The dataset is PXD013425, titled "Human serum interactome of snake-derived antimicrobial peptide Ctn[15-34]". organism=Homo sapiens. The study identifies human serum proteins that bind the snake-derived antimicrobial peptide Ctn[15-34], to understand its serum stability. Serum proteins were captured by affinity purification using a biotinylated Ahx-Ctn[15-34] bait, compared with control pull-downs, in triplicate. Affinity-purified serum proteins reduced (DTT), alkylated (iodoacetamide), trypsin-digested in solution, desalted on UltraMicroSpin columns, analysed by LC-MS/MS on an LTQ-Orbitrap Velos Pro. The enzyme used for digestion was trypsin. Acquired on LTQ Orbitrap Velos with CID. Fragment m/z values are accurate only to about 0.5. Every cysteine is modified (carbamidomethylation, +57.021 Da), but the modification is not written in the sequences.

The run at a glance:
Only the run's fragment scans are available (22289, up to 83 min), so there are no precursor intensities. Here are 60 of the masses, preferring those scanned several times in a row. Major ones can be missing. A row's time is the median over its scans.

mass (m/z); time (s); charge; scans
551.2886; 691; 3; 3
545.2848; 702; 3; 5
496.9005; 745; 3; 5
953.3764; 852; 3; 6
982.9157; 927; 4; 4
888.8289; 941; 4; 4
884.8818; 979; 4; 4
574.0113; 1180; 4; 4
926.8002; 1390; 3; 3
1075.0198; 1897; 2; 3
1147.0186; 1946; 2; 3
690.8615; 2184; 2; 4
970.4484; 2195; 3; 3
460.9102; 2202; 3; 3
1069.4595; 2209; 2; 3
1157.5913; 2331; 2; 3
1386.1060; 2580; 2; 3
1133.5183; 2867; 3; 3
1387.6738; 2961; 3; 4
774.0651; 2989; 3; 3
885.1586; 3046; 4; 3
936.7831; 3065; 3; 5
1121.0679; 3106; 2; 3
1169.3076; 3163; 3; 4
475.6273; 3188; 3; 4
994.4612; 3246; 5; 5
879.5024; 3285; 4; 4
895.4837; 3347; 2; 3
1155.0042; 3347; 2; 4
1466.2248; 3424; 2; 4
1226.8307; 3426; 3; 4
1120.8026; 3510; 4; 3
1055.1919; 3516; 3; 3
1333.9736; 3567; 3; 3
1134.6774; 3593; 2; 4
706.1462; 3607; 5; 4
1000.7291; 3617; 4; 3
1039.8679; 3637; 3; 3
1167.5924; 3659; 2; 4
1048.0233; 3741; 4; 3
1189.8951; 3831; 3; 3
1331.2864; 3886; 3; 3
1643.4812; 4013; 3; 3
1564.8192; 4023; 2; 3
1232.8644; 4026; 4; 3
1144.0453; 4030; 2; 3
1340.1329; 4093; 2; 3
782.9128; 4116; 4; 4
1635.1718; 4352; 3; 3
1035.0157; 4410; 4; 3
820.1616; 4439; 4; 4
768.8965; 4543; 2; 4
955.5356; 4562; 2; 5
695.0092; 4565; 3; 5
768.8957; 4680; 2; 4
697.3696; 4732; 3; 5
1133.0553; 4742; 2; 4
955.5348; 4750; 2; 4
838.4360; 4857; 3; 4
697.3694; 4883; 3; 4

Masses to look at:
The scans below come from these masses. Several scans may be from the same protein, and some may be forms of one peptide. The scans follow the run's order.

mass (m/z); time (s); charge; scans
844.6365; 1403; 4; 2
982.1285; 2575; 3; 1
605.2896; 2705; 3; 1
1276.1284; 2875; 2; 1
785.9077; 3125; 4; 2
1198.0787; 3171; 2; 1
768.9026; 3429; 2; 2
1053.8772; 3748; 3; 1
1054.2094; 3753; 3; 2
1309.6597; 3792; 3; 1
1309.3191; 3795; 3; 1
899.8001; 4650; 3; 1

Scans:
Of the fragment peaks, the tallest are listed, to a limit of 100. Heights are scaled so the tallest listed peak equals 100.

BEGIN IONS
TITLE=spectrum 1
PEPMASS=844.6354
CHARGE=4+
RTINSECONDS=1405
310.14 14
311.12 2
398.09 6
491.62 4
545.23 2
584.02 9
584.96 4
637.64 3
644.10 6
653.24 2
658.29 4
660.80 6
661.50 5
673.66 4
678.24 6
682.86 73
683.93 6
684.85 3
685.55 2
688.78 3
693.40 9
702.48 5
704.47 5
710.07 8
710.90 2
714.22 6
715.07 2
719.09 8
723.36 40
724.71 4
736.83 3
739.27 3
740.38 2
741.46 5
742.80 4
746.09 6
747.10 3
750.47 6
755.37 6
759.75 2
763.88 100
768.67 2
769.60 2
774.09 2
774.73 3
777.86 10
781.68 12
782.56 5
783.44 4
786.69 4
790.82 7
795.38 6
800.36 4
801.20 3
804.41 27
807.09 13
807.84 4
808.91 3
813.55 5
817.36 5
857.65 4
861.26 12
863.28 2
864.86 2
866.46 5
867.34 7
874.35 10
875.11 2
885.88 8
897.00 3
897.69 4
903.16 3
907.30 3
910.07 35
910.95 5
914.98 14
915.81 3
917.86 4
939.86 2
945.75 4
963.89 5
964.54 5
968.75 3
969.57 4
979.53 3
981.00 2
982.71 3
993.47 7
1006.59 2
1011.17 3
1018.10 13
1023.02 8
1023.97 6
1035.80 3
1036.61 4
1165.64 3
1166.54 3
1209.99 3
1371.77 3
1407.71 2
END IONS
Candidates, best first: unassigned

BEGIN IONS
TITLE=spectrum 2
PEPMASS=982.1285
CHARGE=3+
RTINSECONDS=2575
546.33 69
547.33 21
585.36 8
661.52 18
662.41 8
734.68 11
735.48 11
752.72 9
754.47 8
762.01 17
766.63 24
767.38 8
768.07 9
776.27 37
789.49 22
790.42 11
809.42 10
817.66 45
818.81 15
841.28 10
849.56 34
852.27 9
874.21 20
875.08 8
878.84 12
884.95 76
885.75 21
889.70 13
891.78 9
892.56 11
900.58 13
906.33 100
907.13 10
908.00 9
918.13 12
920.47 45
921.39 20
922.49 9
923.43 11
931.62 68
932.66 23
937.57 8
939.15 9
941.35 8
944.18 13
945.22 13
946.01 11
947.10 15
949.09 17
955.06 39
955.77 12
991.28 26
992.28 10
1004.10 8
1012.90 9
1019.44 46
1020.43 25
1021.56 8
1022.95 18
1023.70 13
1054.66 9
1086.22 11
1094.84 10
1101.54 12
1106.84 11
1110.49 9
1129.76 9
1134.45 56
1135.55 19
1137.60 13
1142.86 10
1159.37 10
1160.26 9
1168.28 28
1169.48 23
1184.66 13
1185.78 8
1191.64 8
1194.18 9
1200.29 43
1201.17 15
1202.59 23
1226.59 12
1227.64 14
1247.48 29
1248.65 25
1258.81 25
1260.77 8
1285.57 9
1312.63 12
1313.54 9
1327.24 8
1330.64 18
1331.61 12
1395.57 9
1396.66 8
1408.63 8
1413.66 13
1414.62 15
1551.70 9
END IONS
Candidates, best first:
#1 IDSLLENDRQQTHM[Oxidation]LDVMQDHFSR: 0.99
Peak assignments: 546.33 is y4+ | 547.33 is y4+ iso1 | 766.63 is y12++ | 776.27 is b13++ | 789.49 is y6+ | 790.42 is y6+ iso1 | 849.56 is b14++ | 900.58 is b8+ | 906.33 is b15++ or y22+++ | 920.47 is y7+ | 921.39 is y7+ iso1 | 1004.10 is b17-H2O++ | 1012.90 is b17++ | 1019.44 is y8+ | 1020.43 is y8+ iso1 | 1022.95 is y16++ | 1134.45 is y9+ | 1135.55 is y9+ iso1 | 1137.60 is y18++ | 1142.86 is b19++ | 1184.66 is b10+ | 1185.78 is b10+ iso1 | 1200.29 is b20++ | 1247.48 is y10+ | 1248.65 is y10+ iso1 | 1258.81 is y20++ | 1312.63 is b11+ | 1313.54 is b11+ iso1 | 1413.66 is b12+ | 1414.62 is b12+ iso1

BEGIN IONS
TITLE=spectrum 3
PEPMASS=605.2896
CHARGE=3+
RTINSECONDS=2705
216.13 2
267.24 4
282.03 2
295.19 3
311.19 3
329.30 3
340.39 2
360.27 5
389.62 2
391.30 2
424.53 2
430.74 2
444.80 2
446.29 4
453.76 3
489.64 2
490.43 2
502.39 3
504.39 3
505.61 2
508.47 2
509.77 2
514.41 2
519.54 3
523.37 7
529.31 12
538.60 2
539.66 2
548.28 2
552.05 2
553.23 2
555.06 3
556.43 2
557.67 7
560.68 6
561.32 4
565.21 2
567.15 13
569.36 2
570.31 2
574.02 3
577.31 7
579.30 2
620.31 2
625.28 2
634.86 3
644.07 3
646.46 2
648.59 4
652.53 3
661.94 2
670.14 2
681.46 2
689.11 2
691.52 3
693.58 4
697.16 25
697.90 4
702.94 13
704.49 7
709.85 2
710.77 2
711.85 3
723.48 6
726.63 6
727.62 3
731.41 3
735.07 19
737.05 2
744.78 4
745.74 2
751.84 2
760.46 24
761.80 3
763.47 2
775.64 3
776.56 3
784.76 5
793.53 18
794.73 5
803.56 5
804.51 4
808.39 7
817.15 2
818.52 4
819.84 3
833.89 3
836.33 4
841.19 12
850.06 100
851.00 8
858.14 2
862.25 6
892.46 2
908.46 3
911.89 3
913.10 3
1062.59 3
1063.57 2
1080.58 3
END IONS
Candidates, best first:
#1 FFTREPQDTYHYLP: 0.99
Peak assignments: 295.19 is b2+ | 529.31 is y4+ | 567.15 is y9++ or b13+++ | 681.46 is b5+ | 702.94 is b11-H2O++ | 760.46 is y12++ or b6-H2O+ | 793.53 is y6+ or b12++ | 841.19 is b13-H2O++ | 850.06 is b13++ | 908.46 is y7+

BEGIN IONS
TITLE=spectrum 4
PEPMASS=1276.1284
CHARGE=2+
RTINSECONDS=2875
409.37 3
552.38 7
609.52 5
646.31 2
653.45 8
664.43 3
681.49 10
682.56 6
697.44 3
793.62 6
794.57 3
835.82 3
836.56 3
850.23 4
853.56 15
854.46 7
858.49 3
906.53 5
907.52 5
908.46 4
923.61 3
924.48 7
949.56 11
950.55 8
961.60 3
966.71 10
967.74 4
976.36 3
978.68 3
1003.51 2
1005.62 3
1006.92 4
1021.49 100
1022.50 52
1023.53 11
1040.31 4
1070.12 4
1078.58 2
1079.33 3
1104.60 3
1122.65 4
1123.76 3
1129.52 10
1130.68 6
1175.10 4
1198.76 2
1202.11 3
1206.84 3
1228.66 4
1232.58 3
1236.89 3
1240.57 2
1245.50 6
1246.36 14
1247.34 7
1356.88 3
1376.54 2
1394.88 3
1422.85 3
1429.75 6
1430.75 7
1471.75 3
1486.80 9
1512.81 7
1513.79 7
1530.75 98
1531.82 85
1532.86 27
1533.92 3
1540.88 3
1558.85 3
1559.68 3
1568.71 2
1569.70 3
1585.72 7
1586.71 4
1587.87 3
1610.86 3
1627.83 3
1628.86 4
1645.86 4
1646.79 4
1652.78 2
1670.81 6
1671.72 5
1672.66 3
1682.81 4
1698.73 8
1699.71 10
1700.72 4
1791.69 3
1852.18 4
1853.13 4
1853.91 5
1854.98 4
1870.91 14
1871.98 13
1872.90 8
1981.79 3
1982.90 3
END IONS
Candidates, best first:
#1 FFTREPQDTYHYLPFSLPHR: 0.99
Peak assignments: 409.37 is y3+ | 552.38 is b4+ | 609.52 is y5+ | 653.45 is a5+ | 664.43 is b5-NH3+ | 681.49 is b5+ | 682.56 is b5+ iso1 | 853.56 is y7+ | 854.46 is y7+ iso1 | 906.53 is b7+ | 949.56 is y8-NH3+ | 950.55 is y8-NH3+ iso1 | 966.71 is y8+ | 967.74 is y8+ iso1 | 1003.51 is b8-H2O+ | 1021.49 is b8+ | 1022.50 is b8+ iso1 | 1104.60 is b9-H2O+ | 1122.65 is b9+ | 1123.76 is b9+ iso1 | 1129.52 is y9+ | 1130.68 is y9+ iso1 | 1422.85 is b11+ | 1429.75 is y11+ | 1512.81 is y12-H2O+ | 1530.75 is y12+ | 1531.82 is y12+ iso1 | 1568.71 is b12-NH3+ | 1569.70 is b12-NH3+ iso1 | 1585.72 is b12+ | 1586.71 is b12+ iso1 | 1627.83 is y13-H2O+ | 1628.86 is y13-NH3+ | 1645.86 is y13+ | 1646.79 is y13+ iso1 | 1698.73 is b13+ | 1699.71 is b13+ iso1 | 1870.91 is y15+ | 1871.98 is y15+ iso1

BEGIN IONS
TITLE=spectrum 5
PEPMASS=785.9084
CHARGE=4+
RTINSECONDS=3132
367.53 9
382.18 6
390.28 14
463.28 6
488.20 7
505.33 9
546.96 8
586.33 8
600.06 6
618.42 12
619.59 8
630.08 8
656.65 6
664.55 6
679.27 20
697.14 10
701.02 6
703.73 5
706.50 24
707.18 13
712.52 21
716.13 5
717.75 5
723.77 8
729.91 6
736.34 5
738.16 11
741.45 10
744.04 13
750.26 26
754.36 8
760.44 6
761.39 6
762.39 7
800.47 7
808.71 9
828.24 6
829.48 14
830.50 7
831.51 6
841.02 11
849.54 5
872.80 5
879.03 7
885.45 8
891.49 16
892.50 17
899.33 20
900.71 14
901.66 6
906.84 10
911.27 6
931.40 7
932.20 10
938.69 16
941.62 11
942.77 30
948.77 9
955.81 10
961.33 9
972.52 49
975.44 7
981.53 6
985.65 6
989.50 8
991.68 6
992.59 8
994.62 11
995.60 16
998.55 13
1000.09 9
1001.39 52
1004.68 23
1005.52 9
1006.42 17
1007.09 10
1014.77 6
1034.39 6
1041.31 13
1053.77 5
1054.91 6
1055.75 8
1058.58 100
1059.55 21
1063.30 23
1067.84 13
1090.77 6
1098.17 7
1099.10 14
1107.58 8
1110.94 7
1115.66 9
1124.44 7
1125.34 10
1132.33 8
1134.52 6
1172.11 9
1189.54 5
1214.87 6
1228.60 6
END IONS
Candidates, best first: unassigned

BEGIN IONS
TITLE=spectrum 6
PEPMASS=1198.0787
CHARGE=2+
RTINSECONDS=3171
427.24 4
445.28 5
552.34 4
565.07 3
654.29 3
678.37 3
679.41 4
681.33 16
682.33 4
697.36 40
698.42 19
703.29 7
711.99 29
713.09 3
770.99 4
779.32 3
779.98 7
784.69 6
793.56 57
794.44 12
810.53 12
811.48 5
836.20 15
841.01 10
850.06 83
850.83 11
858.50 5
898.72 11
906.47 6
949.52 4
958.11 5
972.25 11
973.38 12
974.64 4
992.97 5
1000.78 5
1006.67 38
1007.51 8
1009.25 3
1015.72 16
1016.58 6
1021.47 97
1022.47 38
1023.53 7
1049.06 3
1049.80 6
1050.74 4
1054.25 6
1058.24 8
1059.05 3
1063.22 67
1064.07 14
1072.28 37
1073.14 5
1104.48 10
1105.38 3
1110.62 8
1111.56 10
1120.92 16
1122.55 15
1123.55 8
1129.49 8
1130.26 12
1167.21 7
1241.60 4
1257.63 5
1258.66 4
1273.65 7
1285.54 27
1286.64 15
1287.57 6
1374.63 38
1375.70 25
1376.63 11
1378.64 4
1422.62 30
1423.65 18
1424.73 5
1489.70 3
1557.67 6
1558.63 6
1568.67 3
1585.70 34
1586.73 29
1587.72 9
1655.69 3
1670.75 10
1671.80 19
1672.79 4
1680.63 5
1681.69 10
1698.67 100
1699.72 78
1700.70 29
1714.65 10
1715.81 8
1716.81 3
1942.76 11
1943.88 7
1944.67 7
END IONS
Relative to scan 4, the neutral mass is about 156.10 Da lighter. Recurring here: scan 4's b4+, b5+, b7+, b8+, b9+, b11+, b12+ and b13+. Moved by the same mass: scan 4's y7+ to 697.36 (y6+ here), y8+ to 810.53 (y7+ here), y9+ to 973.38 (y8+ here), y11+ to 1273.65 (y10+ here), y12+ to 1374.63 (y11+ here).
Candidates, best first:
#1 FFTREPQDTYHYLPFSLPH: 0.99
Peak assignments: 552.34 is b4+ | 679.41 is y6-H2O+ | 681.33 is b5+ | 682.33 is b5+ iso1 | 697.36 is y6+ | 698.42 is y6+ iso1 | 711.99 is b11++ | 793.56 is b12++ | 810.53 is y7+ | 811.48 is y7+ iso1 | 850.06 is b13++ | 906.47 is b7+ | 973.38 is y8+ | 1015.72 is b16++ | 1021.47 is b8+ | 1022.47 is b8+ iso1 | 1072.28 is b17++ | 1104.48 is b9-H2O+ | 1105.38 is b9-H2O+ iso1 | 1110.62 is y9+ | 1122.55 is b9+ | 1123.55 is b9+ iso1 | 1257.63 is a10+ | 1273.65 is y10+ | 1285.54 is b10+ | 1286.64 is b10+ iso1 | 1374.63 is y11+ | 1375.70 is y11+ iso1 | 1422.62 is b11+ | 1423.65 is b11+ iso1 | 1489.70 is y12+ | 1557.67 is a12+ | 1568.67 is b12-NH3+ | 1585.70 is b12+ | 1586.73 is b12+ iso1 | 1670.75 is a13+ | 1681.69 is b13-NH3+ | 1698.67 is b13+ | 1699.72 is b13+ iso1 | 1942.76 is b15+ | 1943.88 is b15+ iso1

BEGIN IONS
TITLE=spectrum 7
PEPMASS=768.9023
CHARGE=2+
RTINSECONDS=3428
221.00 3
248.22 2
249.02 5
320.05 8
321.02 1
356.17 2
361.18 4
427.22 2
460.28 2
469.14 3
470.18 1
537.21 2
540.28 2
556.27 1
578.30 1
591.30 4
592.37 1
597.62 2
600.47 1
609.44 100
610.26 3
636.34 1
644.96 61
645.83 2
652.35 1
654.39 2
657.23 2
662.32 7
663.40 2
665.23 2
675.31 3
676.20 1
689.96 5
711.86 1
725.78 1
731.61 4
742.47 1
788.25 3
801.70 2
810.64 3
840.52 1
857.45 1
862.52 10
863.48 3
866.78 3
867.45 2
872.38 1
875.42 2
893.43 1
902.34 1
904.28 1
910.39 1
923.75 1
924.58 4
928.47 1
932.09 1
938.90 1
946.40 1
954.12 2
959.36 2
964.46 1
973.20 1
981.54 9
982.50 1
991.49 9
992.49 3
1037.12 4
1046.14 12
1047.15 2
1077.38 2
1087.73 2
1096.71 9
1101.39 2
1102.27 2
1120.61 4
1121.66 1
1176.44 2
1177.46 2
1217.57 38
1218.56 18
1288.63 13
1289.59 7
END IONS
Candidates, best first:
#1 TFAPEEISAMVLTK: 0.99
Peak assignments: 221.00 is a2+ | 249.02 is b2+ | 320.05 is b3+ | 361.18 is y3+ | 460.28 is y4+ | 591.30 is y5+ | 592.37 is y5+ iso1 | 609.44 is y11++ | 644.96 is y12++ | 662.32 is y6+ | 663.40 is y6+ iso1 | 675.31 is b6+ | 676.20 is b6+ iso1 | 788.25 is b7+ | 862.52 is y8+ | 863.48 is y8+ iso1 | 991.49 is y9+ | 992.49 is y9+ iso1 | 1077.38 is b10+ | 1120.61 is y10+ | 1121.66 is y10+ iso1 | 1176.44 is b11+ | 1217.57 is y11+ | 1218.56 is y11+ iso1 | 1288.63 is y12+ | 1289.59 is b12+

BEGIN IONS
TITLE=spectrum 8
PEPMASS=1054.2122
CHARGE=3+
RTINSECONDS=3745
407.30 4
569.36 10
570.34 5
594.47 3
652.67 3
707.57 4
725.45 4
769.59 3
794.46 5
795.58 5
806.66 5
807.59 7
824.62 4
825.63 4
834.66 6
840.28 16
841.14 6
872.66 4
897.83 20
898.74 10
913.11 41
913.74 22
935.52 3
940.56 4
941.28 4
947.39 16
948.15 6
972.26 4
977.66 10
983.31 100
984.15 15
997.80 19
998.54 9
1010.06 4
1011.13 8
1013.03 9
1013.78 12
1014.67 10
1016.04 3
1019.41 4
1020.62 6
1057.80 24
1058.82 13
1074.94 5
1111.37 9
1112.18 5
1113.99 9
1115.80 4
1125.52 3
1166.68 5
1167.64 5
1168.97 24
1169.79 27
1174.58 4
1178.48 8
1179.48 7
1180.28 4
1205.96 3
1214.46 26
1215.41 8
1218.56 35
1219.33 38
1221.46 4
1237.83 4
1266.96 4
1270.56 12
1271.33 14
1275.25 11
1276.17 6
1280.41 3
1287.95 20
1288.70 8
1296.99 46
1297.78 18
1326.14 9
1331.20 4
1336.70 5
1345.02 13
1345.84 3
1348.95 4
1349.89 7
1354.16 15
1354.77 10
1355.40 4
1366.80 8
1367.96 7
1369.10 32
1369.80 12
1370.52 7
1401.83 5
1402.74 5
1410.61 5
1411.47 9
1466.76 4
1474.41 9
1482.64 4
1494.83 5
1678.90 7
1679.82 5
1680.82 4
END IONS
Candidates, best first:
#1 VIQLGTLVDNLTVDPATGDILAGCHPN[Deamidated]PMK: 0.75
#2 anything else: 0.25
Peak assignments: 569.36 is y5-H2O+ | 725.45 is b7+ | 824.62 is b8+ | 840.28 is y16++ | 897.83 is y17++ | 941.28 is y8+ | 947.39 is y18++ | 997.80 is y19++ | 1125.52 is y10+ | 1166.68 is b11+ | 1168.97 is y22++ | 1218.56 is y23++ | 1219.33 is b24++ | 1275.25 is y24++ | 1287.95 is b25++ | 1326.14 is y25++ | 1354.16 is y26++ | 1366.80 is b13+ | 1367.96 is b13+ iso1

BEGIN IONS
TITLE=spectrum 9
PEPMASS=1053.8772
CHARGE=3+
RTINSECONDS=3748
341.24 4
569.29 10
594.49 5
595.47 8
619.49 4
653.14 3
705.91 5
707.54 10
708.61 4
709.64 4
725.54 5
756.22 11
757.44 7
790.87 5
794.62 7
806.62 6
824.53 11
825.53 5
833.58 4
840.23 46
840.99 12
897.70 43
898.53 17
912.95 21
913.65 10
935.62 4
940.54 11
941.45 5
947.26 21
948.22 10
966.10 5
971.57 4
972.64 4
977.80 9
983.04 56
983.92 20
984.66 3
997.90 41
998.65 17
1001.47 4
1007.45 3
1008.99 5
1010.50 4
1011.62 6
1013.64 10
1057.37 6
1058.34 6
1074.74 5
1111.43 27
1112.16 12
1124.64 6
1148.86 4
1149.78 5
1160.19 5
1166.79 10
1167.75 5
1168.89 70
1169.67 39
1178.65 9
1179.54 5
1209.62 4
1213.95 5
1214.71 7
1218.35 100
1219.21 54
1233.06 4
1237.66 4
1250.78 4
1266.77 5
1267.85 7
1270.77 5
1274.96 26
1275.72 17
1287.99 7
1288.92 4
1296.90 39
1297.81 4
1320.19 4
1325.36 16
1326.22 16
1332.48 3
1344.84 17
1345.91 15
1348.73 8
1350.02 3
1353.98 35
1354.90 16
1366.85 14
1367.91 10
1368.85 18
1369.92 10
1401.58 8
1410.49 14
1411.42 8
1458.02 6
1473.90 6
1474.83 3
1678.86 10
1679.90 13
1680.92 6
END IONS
Candidates, best first:
#1 VIQLGTLVDNLTVDPATGDILAGCHPNPMK: 0.99
Peak assignments: 341.24 is b3+ | 569.29 is y5-NH3+ | 619.49 is y11++ | 707.54 is b7-H2O+ | 708.61 is b7-H2O+ iso1 | 725.54 is b7+ | 756.22 is y14++ | 824.53 is b8+ | 840.23 is y16++ | 897.70 is y17++ | 940.54 is y8+ | 941.45 is y8+ iso1 | 947.26 is y18++ | 997.90 is y19++ | 1011.62 is y9+ | 1111.43 is y21++ | 1124.64 is y10+ | 1166.79 is b11+ | 1167.75 is b11+ iso1 | 1168.89 is y22++ | 1218.35 is y23++ | 1237.66 is y11+ | 1250.78 is b12-NH3+ | 1267.85 is b12+ | 1274.96 is y24++ | 1325.36 is y25++ | 1344.84 is y26-H2O++ | 1348.73 is b13-H2O+ | 1353.98 is y26++ | 1366.85 is b13+ | 1367.91 is b13+ iso1 | 1410.49 is y27++ | 1678.86 is y16+ | 1679.90 is y16+ iso1

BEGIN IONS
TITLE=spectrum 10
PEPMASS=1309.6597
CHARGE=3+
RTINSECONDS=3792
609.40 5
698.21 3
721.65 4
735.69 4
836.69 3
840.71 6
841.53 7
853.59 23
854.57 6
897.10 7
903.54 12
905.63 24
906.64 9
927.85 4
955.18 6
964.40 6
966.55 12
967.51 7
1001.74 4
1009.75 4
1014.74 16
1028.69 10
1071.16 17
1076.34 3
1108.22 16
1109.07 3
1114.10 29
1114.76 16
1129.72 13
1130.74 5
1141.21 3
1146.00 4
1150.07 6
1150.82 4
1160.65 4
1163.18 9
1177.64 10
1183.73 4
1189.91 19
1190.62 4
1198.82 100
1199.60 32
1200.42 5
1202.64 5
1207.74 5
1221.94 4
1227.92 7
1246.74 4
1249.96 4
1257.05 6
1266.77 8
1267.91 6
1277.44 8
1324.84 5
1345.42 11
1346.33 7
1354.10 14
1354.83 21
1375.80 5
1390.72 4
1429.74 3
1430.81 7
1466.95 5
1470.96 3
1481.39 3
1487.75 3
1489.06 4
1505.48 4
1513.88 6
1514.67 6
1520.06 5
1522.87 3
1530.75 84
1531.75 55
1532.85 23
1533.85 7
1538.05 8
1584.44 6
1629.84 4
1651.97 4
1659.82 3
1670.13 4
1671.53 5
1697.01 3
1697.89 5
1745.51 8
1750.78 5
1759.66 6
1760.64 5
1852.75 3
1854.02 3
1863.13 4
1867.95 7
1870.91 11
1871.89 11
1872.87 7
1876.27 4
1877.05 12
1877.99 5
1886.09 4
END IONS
Candidates, best first:
#1 ASSIIDELFQDRFFTREPQDTYHYLPFSLPHR with an M+1 precursor: 0.80
#2 ASSIIDELFQ[Deamidated]DRFFTREPQDTYHYLPFSLPHR: 0.05
#3 anything else: 0.15
A deamidated peptide is hard to tell from a heavier isotope of the unmodified one.
Peak assignments under the best match: 609.40 is y5+ | 853.59 is y7+ | 854.57 is y7+ iso1 | 966.55 is y8+ | 967.51 is y8+ iso1 | 1028.69 is b17++ | 1071.16 is y25+++ | 1108.22 is y26-H2O+++ or y26-NH3+++ | 1114.10 is y26+++ | 1141.21 is b19++ | 1198.82 is b20++ | 1266.77 is y10+ | 1267.91 is y10+ iso1 | 1345.42 is y21-H2O++ | 1354.10 is y21++ | 1375.80 is b12+ | 1429.74 is y11+ | 1522.87 is b13+ | 1530.75 is y12+ | 1531.75 is y12+ iso1 | 1870.91 is y15+ | 1871.89 is y15+ iso1

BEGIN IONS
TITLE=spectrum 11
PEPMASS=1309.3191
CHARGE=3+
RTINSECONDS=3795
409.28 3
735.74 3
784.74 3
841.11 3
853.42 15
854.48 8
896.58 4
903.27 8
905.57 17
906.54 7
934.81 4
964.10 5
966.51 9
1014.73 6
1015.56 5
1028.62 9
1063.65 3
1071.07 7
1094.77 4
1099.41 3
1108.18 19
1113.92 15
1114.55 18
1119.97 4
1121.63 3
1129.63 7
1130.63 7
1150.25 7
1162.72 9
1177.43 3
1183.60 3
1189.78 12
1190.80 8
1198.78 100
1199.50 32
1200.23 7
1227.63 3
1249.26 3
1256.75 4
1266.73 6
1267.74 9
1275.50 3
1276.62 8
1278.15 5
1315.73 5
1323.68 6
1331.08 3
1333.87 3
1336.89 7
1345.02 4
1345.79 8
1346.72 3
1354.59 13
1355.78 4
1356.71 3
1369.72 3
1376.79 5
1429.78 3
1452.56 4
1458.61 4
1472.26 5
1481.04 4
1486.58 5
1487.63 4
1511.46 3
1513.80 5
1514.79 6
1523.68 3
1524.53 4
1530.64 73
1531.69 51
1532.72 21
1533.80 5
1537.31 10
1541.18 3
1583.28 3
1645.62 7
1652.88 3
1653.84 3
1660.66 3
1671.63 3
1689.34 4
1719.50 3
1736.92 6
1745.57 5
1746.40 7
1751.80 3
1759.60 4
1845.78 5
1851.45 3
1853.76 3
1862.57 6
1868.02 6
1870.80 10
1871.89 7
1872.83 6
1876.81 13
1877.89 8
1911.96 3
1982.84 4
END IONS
Against scan 4, the neutral mass is about 1374.69 Da heavier. Shared peaks include that scan's y3+, y7+, y8+, y9+, y11+, y12+, y13+ and y15+.
Candidates, best first:
#1 ASSIIDELFQDRFFTREPQDTYHYLPFSLPHR: 0.90
Peak assignments: 409.28 is y3+ | 853.42 is y7+ | 854.48 is y7+ iso1 | 903.27 is y21+++ | 964.10 is b16++ | 966.51 is y8+ | 1028.62 is b17++ | 1108.18 is y26-H2O+++ or y26-NH3+++ | 1113.92 is y26+++ | 1129.63 is y9+ | 1189.78 is b20-H2O++ or y28+++ | 1198.78 is b20++ | 1249.26 is b21++ | 1266.73 is y10+ | 1276.62 is y20++ | 1354.59 is y21++ | 1429.78 is y11+ | 1530.64 is y12+ | 1531.69 is y12+ iso1 | 1537.31 is b25++ | 1645.62 is y13+ | 1870.80 is y15+ | 1871.89 is y15+ iso1 | 1876.81 is b31++

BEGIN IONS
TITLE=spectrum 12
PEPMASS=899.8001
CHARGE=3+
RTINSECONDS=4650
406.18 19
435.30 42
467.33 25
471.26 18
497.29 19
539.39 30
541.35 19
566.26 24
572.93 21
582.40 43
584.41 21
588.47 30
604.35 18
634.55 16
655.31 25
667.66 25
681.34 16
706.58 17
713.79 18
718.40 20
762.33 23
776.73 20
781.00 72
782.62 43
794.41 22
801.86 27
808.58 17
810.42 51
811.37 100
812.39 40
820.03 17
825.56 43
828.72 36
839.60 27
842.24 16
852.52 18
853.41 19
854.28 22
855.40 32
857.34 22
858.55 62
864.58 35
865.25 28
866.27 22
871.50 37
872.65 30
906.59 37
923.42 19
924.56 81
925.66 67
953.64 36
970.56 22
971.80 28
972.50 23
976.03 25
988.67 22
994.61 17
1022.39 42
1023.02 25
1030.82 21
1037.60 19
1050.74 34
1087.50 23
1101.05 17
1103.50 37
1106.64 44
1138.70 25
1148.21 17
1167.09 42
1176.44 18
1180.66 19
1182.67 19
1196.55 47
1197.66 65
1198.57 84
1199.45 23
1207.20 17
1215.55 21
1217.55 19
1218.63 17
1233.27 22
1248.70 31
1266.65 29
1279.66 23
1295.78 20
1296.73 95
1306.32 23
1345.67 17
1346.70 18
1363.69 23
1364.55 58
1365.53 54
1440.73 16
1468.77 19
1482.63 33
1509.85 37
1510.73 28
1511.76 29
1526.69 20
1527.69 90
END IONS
Candidates, best first:
#1 NFETKDFRASLENGVLLCDLINK with an M+1 precursor: 0.30
#2 NFETKDFRASLEN[Deamidated]GVLLCDLINK: 0.15
#3 anything else: 0.55
A deamidated peptide is hard to tell from a heavier isotope of the unmodified one.
Peak assignments under the best match: 572.93 is y10++ | 584.41 is y5-H2O+ | 655.31 is b11++ | 718.40 is b6-NH3+ | 762.33 is y6+ | 776.73 is b13++ | 794.41 is y14++ | 855.40 is b15++ | 970.56 is y8-H2O+ | 988.67 is y8+ | 1087.50 is y9+ | 1103.50 is y19++ | 1196.55 is b10+

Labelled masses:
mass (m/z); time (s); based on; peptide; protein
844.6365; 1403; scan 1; no label; -
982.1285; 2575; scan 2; IDSLLENDRQQTHM[Oxidation]LDVMQDHFSR; CLU
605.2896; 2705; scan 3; FFTREPQDTYHYLP; CLU
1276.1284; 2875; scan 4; FFTREPQDTYHYLPFSLPHR; CLU
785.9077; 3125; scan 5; no label; -
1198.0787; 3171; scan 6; FFTREPQDTYHYLPFSLPH; CLU
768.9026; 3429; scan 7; TFAPEEISAMVLTK; HSPA5
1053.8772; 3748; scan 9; VIQLGTLVDNLTVDPATGDILAGCHPNPMK; PON3
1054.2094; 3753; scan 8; VIQLGTLVDNLTVDPATGDILAGCHPN[Deamidated]PMK (uncertain); PON3, if the peptide is right
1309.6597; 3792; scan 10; ASSIIDELFQDRFFTREPQDTYHYLPFSLPHR with an M+1 precursor (uncertain); CLU
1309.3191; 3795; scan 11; ASSIIDELFQDRFFTREPQDTYHYLPFSLPHR; CLU
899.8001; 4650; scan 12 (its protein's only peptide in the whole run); NFETKDFRASLENGVLLCDLINK with an M+1 precursor (only a guess); LMO7, if the peptide is right (rests on one peptide)

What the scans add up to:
- Scans 2, 3, 4, 6, 10 and 11: 5 peptides of Clusterin (CLU, P10909). These scans cover residues 159-214 of its 449 residues.